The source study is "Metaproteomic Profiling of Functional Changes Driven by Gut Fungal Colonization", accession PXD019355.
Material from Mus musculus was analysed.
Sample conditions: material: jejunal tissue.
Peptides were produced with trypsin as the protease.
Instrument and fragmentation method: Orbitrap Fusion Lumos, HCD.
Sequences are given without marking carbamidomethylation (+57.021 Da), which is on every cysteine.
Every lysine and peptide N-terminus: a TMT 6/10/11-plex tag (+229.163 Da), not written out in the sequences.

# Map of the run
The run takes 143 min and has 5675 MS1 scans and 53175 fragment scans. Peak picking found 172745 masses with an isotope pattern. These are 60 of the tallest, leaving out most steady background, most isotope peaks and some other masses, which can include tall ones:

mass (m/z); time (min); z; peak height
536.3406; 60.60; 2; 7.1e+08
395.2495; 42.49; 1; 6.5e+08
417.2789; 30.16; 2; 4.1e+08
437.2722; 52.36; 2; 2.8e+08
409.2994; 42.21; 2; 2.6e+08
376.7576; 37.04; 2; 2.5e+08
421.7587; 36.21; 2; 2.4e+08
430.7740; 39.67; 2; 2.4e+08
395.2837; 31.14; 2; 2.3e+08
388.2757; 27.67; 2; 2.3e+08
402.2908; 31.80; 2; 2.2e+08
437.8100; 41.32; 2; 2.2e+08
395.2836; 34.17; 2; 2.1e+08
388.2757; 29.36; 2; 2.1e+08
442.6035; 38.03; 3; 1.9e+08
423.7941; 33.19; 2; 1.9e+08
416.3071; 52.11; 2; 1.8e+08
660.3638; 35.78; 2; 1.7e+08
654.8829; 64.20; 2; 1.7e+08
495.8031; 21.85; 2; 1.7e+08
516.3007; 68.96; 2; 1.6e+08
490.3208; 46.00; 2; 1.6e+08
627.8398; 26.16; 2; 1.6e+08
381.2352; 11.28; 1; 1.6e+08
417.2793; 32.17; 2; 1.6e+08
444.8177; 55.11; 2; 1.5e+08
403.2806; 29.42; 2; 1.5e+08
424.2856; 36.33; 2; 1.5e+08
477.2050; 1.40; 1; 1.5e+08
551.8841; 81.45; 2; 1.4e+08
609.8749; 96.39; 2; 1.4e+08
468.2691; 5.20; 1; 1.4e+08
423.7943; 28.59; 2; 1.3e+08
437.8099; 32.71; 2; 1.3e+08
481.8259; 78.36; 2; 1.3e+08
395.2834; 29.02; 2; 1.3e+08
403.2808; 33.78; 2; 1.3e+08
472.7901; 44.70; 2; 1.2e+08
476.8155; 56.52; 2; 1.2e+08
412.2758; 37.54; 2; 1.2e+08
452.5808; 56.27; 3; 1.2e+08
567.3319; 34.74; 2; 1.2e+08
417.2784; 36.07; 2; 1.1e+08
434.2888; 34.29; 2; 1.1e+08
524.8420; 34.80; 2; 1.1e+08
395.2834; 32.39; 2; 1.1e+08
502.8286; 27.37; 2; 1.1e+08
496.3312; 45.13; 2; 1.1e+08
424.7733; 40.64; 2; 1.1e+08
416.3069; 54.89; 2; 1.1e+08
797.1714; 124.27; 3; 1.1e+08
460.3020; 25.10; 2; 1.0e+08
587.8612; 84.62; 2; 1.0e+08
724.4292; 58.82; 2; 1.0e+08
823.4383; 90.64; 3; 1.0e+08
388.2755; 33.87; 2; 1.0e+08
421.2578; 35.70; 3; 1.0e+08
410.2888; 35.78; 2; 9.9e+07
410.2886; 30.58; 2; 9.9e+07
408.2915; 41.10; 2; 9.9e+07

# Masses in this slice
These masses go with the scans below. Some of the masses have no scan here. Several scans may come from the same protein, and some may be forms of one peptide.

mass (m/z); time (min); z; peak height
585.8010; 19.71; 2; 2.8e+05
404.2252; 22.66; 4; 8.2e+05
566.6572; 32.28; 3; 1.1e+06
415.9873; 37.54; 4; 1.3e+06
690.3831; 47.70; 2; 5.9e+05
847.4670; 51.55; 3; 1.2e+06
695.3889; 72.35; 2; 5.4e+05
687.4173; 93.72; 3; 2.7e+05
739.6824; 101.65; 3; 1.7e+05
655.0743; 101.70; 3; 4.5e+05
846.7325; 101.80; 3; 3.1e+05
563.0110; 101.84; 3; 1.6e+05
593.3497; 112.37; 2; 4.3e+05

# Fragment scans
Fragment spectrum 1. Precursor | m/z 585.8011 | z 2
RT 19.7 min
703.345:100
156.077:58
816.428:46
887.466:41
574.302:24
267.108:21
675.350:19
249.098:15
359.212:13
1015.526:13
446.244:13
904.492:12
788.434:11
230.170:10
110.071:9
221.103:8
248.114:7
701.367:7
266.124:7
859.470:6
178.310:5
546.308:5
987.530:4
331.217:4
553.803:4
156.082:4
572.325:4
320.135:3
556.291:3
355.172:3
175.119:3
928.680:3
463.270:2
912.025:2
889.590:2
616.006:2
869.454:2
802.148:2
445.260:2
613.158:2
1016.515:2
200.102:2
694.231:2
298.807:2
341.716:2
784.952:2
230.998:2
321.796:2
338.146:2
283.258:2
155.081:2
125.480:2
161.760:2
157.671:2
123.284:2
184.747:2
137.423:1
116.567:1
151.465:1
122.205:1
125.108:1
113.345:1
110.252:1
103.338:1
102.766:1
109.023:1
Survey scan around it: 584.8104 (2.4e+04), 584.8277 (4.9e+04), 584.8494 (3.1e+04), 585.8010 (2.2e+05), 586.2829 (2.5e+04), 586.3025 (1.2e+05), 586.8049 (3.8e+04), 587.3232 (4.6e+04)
Match: ESQELAQH
Confidence: very strong
Fragment matches:
H immonium 110.07
y1 156.08
int AQ 200.10
tag ion 230.17
y2-H2O 266.12
y2-NH3 267.11
a1 331.22
y3-NH3 338.15
y3 355.17
b1 359.21
b2 446.24
a3 546.31
b3-H2O 556.29
b3 574.30
a4 675.35
b4 703.35
a5 788.43
b5 816.43
a6 859.47
b6-H2O 869.45
b6 887.47
a7 987.53
b7 1015.53

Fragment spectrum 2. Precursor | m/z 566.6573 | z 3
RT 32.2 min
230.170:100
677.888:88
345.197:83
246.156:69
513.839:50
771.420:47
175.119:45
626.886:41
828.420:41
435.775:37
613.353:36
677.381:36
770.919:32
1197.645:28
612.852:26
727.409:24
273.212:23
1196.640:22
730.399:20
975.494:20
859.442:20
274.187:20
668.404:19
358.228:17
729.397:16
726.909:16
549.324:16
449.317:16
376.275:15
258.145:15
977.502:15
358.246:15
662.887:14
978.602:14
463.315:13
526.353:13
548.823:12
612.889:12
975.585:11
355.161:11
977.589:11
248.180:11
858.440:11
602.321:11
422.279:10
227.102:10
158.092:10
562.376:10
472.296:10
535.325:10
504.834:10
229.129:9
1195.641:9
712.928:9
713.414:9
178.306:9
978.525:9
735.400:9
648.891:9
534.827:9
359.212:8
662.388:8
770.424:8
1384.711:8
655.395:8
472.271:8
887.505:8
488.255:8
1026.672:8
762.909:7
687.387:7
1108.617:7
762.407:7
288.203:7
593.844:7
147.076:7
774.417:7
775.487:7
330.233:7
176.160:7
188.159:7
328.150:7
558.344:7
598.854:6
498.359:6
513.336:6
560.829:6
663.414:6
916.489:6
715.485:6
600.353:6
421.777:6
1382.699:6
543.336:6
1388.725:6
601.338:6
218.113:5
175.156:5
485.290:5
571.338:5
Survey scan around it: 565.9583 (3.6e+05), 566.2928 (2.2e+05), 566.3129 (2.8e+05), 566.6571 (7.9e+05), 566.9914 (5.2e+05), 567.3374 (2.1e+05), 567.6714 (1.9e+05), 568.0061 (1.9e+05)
Match: DPAKPEQVEAR
Confidence: very strong
Fragment matches:
y1-NH3 158.09
y1 175.12
y2-NH3 229.13
tag ion 230.17
y2 246.16
b1 345.20
int PEQ 355.16
b4^2 435.78
a3 485.29
int PAK 526.35
b6^2 548.82
b6^2 M+1 549.32
y5 602.32
b7^2 612.85
b7^2 M+1 613.35
int AKPE 655.40
b8^2 662.39
y10^2 677.38
b9^2 726.91
b9^2 M+1 727.41
y7 828.42

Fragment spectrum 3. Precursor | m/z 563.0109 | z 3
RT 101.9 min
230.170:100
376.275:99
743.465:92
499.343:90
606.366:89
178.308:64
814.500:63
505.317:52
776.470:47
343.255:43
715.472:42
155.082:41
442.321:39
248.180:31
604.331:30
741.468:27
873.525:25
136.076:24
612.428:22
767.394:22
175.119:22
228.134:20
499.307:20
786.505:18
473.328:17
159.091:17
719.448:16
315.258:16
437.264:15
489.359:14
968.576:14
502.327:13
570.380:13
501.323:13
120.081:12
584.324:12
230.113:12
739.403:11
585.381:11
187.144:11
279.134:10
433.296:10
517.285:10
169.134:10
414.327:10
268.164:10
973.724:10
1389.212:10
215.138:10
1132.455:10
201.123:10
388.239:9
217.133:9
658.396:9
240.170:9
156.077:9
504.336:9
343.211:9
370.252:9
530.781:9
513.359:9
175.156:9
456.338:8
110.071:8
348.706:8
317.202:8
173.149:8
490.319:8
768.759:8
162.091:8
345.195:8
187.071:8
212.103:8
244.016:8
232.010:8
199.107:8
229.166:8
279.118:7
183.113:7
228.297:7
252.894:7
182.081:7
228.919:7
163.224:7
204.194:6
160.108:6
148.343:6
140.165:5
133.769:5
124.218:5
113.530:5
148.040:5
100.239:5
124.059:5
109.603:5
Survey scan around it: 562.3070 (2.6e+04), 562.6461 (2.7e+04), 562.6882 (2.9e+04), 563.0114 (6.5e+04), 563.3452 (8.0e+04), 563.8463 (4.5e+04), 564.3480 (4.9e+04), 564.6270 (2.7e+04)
Match: LVGPFAPGITEK
Confidence: very strong
Fragment matches:
F immonium 120.08
int GP 155.08
int IT-CO 187.14
int IT 215.14
tag ion 230.17
int PGI 268.16
a1 315.26
b1 343.26
y1 376.28
a2 414.33
y6^2 437.26
b2 442.32
b3 499.34
y2 505.32
y3 606.37
a5 715.47
y4 719.45
b5 743.47
y5 776.47
a6 786.51
b6 814.50
y6 873.53
b8 968.58

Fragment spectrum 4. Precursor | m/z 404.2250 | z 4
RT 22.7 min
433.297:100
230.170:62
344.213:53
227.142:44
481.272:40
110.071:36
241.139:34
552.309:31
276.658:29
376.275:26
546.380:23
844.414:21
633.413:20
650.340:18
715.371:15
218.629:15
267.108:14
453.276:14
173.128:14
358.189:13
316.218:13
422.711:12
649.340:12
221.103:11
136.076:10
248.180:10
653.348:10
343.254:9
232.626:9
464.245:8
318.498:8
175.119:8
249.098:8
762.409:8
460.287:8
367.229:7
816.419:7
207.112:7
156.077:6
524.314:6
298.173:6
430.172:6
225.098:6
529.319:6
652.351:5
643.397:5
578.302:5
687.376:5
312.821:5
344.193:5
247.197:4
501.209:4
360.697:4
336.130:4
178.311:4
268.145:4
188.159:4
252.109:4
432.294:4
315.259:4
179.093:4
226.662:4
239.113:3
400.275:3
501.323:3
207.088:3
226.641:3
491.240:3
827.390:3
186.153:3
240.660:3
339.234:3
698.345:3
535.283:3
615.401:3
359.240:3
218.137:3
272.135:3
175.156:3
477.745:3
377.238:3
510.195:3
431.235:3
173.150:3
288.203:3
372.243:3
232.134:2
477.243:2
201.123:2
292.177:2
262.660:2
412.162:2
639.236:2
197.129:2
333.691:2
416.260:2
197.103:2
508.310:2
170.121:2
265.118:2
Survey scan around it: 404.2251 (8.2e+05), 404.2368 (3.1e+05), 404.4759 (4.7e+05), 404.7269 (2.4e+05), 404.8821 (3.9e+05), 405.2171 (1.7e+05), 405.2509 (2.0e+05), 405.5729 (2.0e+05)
Match: NHAYEHSLGK
Confidence: very strong
Fragment matches:
H immonium 110.07
Y immonium 136.08
int SL-CO 173.13
int HS-CO 197.10
int SL 201.12
int HS-H2O 207.09
int HS 225.10
tag ion 230.17
b2-H2O^2 232.13
b2-NH3^2 232.63
int EH-CO 239.11
b2^2 241.14
int EH-H2O 249.10
int EH 267.11
b3-NH3^2 268.15
b3^2 276.66
a1 316.22
b1 344.21
b4^2 358.19
y1 376.28
int YEH-H2O 412.16
b5^2 422.71
int YEH 430.17
y2 433.30
a2 453.28
b2-NH3 464.25
b2 481.27
b6^2 491.24
int HAYE 501.21
a3 524.31
b3-NH3 535.28
y3 546.38
b3 552.31
y4-H2O 615.40
y4 633.41
a4 687.38
b4-NH3 698.35
b4 715.37
a5 816.42
b5-NH3 827.39
b5 844.41

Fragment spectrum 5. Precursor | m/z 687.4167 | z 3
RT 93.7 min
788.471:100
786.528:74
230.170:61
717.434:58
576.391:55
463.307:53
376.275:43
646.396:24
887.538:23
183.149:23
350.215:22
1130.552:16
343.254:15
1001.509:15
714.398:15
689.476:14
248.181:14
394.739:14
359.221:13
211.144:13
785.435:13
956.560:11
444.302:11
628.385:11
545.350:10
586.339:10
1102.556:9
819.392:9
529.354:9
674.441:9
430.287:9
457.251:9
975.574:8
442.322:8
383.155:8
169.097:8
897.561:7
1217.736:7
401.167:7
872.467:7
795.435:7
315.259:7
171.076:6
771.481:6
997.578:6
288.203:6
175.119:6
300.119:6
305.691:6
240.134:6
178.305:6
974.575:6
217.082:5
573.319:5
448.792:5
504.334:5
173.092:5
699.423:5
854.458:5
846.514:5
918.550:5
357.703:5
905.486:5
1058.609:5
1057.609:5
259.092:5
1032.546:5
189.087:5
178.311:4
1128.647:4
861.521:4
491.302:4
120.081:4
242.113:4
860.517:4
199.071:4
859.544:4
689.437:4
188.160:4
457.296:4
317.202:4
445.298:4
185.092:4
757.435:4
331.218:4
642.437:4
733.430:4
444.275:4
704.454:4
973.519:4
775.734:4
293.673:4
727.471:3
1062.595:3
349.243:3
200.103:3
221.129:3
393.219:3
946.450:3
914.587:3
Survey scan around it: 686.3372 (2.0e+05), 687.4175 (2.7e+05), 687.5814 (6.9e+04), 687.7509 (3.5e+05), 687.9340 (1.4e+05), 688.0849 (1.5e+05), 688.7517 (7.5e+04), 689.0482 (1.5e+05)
Match: TLTTAAVSTAQPILSK
Confidence: very strong
Fragment matches:
int ST-H2O 171.08
int TA 173.09
int PI-CO 183.15
int ST 189.09
int AQ 200.10
int PI 211.14
tag ion 230.17
b1 331.22
y1 376.28
b2 444.30
y2-H2O 445.30
y6-H2O^2 448.79
y2 463.31
b3 545.35
y3 576.39
b4-H2O 628.39
b4 646.40
a5 689.44
y4 689.48
b5-H2O 699.42
b5 717.43
y5 786.53
b6 788.47
a7 859.54
b7 887.54
y6-NH3 897.56
y6 914.59
b8-H2O 956.56
b8 974.58
b9-H2O 1057.61
b9-H2O M+1 1058.61
b10-H2O 1128.65

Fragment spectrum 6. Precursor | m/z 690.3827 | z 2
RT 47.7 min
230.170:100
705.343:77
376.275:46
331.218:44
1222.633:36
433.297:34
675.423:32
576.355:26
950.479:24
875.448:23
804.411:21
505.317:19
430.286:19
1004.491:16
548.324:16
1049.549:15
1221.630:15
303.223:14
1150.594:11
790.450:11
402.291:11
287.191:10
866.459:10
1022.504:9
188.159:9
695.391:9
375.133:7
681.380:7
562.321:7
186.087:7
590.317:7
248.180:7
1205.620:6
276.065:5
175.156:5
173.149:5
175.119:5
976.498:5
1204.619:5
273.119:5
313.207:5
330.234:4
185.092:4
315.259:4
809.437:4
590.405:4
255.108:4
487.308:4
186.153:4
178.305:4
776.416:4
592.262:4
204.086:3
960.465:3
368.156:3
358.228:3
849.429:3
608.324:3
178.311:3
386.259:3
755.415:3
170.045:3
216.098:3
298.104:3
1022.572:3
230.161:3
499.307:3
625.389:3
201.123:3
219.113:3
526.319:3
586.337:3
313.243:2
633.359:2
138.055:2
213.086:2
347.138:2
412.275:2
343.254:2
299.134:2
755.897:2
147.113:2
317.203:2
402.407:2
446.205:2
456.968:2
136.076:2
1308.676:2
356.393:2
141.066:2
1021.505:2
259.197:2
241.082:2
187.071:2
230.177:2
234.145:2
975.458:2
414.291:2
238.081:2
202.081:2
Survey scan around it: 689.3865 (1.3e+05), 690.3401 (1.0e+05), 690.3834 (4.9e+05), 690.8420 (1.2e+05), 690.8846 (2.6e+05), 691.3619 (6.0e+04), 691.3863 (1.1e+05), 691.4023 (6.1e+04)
Match: TVCDVAEK
Confidence: very strong
Fragment matches:
tag ion 230.17
int CD 276.07
a1 303.22
b1 331.22
int VCD 375.13
y1 376.28
a2 402.29
b2-H2O 412.28
b2 430.29
y2-H2O 487.31
y2 505.32
a3 562.32
y3 576.36
b3 590.32
y4 675.42
precursor-H2O^2 681.38
b4 705.34
a5 776.42
y5 790.45
b5 804.41
b6 875.45
y6 950.48
a7 976.50
b7 1004.49
y7 1049.55

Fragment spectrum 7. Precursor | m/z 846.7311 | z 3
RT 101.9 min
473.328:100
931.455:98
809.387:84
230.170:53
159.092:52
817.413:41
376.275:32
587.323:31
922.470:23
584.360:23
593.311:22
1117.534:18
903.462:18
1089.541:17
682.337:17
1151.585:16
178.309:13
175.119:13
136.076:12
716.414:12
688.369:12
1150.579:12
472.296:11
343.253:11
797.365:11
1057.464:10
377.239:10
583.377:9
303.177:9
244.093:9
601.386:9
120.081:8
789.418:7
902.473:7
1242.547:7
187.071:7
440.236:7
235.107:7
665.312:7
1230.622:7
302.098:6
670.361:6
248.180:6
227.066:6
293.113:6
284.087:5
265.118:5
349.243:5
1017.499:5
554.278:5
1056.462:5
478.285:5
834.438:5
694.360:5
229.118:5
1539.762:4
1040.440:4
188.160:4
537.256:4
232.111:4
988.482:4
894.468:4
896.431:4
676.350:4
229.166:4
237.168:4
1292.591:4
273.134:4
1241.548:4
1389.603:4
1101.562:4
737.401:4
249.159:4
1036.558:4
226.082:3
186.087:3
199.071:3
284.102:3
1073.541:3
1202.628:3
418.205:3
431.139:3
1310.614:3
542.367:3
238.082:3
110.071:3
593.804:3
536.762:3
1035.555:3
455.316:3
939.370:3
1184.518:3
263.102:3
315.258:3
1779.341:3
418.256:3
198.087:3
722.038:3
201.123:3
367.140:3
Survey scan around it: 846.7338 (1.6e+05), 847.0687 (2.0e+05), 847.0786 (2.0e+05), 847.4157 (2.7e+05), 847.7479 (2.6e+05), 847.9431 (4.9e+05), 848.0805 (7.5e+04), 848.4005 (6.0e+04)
Match: FTDTDLLDFGQCVDQNHQR
Confidence: very strong
Fragment matches:
H immonium 110.07
F immonium 120.08
y1 175.12
tag ion 230.17
y2 303.18
a1 349.24
b1 377.24
y3 440.24
b2 478.29
y4-NH3 537.26
y4 554.28
b3 593.31
y5-NH3 665.31
b4-H2O 676.35
y5 682.34
b4 694.36
y6 797.37
b5 809.39
y7 896.43
b6 922.47
b7 1035.56
b7 M+1 1036.56
y8 1056.46
b8 1150.58
b8 M+1 1151.59
y9 1184.52
y10 1241.55

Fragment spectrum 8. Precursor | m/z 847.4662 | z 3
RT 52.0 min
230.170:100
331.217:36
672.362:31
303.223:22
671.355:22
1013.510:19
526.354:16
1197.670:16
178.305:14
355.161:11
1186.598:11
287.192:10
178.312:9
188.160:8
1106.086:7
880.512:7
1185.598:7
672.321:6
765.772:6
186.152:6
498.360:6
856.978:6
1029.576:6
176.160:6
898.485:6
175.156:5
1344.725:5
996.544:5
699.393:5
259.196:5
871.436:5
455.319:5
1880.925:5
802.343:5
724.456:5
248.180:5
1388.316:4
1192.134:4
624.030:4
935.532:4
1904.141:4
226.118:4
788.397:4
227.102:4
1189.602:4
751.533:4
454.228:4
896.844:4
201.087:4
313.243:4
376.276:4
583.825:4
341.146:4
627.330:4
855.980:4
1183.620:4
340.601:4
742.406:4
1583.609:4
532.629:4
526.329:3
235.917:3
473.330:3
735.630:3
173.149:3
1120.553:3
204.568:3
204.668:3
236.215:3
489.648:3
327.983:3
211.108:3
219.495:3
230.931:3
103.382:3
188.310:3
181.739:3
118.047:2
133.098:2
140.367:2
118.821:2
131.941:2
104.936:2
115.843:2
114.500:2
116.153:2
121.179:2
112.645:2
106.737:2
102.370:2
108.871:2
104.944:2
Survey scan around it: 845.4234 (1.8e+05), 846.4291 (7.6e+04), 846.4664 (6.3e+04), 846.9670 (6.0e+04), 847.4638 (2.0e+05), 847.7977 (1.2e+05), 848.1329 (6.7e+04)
Match: TPQDAEKDPAKPEQVEA
Confidence: strong
Fragment matches:
y2-H2O 201.09
tag ion 230.17
a1 303.22
b1 331.22
int PQD 341.15
int PEQ 355.16
int PEQV 454.23
int PAK 526.35
b4 671.36
y6 672.32
b8^2 672.36
b6 871.44
int PAKPEQ 880.51
int PQDAEK 898.49
y13^2 935.53
y7 1029.58
y9 1197.67

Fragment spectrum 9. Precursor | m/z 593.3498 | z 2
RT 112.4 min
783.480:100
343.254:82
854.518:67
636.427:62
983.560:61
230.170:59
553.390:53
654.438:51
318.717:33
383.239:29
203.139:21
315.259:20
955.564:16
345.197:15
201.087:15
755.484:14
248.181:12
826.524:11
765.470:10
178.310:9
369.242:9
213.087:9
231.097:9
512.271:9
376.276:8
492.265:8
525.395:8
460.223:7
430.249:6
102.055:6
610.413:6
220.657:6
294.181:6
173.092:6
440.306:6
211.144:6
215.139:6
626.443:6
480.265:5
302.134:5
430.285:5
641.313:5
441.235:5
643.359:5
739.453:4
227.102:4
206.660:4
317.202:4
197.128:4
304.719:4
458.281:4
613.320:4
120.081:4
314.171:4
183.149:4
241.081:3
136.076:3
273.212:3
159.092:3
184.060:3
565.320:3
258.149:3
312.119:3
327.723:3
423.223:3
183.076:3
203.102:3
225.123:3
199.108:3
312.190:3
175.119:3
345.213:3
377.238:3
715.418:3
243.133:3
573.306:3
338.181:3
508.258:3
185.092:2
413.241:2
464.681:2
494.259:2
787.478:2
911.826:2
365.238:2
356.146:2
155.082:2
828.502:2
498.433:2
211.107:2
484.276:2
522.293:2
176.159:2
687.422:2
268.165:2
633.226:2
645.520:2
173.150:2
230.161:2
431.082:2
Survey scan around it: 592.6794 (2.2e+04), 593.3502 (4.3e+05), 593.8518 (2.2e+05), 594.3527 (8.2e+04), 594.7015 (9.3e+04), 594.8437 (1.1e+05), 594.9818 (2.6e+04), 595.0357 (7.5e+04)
Match: LPLTEAELA
Confidence: very strong
Fragment matches:
E immonium 102.06
int EA-CO 173.09
int EA-H2O 183.08
int PL-CO 183.15
int LT-H2O 197.13
int EA 201.09
int TE-CO 203.10
y2 203.14
int PL 211.14
int TE-H2O 213.09
int LT 215.14
int EL-H2O 225.12
tag ion 230.17
int TE 231.10
int EL 243.13
int PLT-H2O 294.18
int TEA 302.13
int PLT 312.19
y3-H2O 314.17
a1 315.26
b1 343.25
b2 440.31
int PLTE 441.24
int PLTEA 512.27
a3 525.40
b3 553.39
a4 626.44
b4-H2O 636.43
int PLTEAE 641.31
b4 654.44
a5 755.48
b5-H2O 765.47
b5 783.48
a6 826.52
b6 854.52
a7 955.56
b7 983.56

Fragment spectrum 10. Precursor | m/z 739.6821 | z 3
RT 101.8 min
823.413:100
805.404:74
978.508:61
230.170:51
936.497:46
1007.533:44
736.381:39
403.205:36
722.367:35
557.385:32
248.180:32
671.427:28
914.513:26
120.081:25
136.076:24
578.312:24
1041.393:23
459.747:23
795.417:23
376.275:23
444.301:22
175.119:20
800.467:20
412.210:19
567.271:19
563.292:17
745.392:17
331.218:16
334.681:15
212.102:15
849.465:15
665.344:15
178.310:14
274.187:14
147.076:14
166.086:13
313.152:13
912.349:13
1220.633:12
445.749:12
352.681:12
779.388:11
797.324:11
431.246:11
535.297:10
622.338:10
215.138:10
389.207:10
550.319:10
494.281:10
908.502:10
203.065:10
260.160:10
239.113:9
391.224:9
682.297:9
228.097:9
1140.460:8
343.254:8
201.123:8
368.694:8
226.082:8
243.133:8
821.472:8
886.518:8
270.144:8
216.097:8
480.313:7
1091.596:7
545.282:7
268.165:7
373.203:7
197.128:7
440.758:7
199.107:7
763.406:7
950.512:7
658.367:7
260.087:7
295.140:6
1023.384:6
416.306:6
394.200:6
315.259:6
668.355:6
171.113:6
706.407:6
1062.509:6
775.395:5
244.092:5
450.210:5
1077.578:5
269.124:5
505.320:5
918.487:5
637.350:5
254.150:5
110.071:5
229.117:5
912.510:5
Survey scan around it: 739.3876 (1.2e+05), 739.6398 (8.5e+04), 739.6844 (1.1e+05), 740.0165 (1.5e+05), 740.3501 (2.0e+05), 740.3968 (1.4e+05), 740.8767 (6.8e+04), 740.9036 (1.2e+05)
Match: TLLNENYVEDDDNMFR
Confidence: very strong
Fragment matches:
F immonium 120.08
Y immonium 136.08
y1 175.12
tag ion 230.17
b1 331.22
a2 416.31
b2 444.30
b3 557.39
y4 567.27
b4 671.43
y5 682.30
y6 797.32
b5 800.47
a6 886.52
y7 912.35
b6 914.51
y8-H2O 1023.38
y8 1041.39
b7 1077.58
y9 1140.46

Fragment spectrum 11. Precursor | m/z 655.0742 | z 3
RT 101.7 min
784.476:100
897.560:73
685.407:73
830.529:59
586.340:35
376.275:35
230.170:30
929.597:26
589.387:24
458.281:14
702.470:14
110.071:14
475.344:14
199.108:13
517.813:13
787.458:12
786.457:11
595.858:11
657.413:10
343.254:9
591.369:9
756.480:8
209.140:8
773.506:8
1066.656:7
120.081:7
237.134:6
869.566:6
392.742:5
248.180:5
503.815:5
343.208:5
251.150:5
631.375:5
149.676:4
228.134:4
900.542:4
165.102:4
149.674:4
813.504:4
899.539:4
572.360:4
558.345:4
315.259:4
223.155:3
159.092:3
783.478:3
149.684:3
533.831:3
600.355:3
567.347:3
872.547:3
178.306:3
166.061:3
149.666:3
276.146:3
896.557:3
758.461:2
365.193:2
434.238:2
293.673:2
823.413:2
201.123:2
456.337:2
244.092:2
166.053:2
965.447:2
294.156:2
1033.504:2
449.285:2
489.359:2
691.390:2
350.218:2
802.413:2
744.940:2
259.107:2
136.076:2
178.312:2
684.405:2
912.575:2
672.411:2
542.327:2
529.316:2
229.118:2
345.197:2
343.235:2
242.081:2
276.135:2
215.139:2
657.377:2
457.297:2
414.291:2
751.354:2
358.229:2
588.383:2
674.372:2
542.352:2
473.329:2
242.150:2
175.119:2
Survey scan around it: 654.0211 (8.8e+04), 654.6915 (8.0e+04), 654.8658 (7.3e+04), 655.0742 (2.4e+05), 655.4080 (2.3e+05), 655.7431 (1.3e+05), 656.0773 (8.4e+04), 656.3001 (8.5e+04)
Match: LDQVVIHVGALNVK
Confidence: very strong
Fragment matches:
H immonium 110.07
int HV-CO 209.14
int IH-CO 223.16
int QV 228.13
tag ion 230.17
int HV 237.13
int GAL 242.15
int DQ 244.09
int IH 251.15
int HVG 294.16
a1 315.26
b1 343.25
int VIH 350.22
int HVGA 365.19
y1 376.28
int VVIH 449.29
b2 458.28
y2 475.34
b7^2 517.81
y8^2 533.83
a3 558.35
b8^2 567.35
y3-NH3 572.36
b3 586.34
y3 589.39
b9^2 595.86
b10^2 631.38
a4 657.41
b4 685.41
y4 702.47
b12^2 744.94
y5-NH3 756.48
y5 773.51
b5 784.48
y6-NH3 813.50
y6 830.53
a6 869.57
b6 897.56
y7-NH3 912.58
y7 929.60
y8 1066.66

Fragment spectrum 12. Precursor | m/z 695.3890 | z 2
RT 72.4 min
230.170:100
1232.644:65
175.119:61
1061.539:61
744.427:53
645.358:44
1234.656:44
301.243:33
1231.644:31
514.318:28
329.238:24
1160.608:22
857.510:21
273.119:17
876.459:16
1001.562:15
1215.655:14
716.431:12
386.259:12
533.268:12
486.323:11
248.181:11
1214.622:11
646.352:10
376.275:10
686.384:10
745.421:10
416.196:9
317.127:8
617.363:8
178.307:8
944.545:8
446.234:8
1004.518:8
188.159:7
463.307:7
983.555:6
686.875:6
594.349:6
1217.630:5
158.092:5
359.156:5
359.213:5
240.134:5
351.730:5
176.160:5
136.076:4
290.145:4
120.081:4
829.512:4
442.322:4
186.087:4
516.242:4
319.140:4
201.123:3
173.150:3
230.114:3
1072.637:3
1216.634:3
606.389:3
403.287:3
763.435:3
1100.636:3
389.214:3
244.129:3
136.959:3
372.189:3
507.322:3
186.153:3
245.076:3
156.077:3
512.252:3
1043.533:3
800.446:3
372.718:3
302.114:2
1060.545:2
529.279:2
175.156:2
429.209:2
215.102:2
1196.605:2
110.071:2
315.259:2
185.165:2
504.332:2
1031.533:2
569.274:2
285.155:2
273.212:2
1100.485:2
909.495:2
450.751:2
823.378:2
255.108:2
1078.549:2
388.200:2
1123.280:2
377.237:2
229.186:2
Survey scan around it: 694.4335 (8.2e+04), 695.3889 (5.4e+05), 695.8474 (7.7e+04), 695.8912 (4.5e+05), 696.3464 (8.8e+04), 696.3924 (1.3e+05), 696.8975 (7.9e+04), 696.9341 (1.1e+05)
Match: VGQMVISGVDR
Confidence: very strong
Fragment matches:
y1-NH3 158.09
y1 175.12
int GQ 186.09
int IS 201.12
int VD 215.10
tag ion 230.17
int SGV 244.13
y2-NH3 273.12
y2 290.15
a1 301.24
int GQM 317.13
b1 329.24
int SGVD 359.16
y3-NH3 372.19
b2 386.26
y3 389.21
int GQMV 416.20
y4-NH3 429.21
y4 446.23
a3 486.32
b3 514.32
y5-NH3 516.24
y5 533.27
a4 617.36
b4 645.36
y6 646.35
precursor-H2O^2 686.38
precursor-NH3^2 686.88
a5 716.43
b5 744.43
y7 745.42
a6 829.51
b6 857.51
y8 876.46
b7 944.55
b8-H2O 983.56
b8 1001.56
y9 1004.52
y10-H2O 1043.53
y10 1061.54
a9 1072.64
b9 1100.64
b10 1215.66

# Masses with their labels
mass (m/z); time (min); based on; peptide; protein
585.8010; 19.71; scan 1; ESQELAQH; Npl
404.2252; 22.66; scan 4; NHAYEHSLGK; Plin3
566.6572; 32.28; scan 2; DPAKPEQVEAR; Plin3
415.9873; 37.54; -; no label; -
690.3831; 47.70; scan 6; TVCDVAEK; Plin3
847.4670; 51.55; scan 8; TPQDAEKDPAKPEQVEA; Plin3
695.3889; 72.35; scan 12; VGQMVISGVDR; Plin3
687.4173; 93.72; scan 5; TLTTAAVSTAQPILSK; Plin3
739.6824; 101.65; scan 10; TLLNENYVEDDDNMFR; Nmt1 (or a close relative)
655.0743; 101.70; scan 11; LDQVVIHVGALNVK; Npl
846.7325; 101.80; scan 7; FTDTDLLDFGQCVDQNHQR; Npl
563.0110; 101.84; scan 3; LVGPFAPGITEK; Plin3
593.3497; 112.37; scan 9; LPLTEAELA; Plin3

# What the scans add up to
- Scans 1, 7 and 11: 3 peptides of N-acetylneuraminate lyase (Npl, Q9DCJ9). These scans cover residues 78-99 and 174-192 of its 320 residues.
- Scans 2, 3, 4, 5, 6, 8, 9 and 12: 8 peptides of Perilipin-3 (Plin3, Q9DBG5). These scans cover residues 58-65, 69-84, 185-195, 208-216, 252-261, 312-329 and 421-432 of its 437 residues.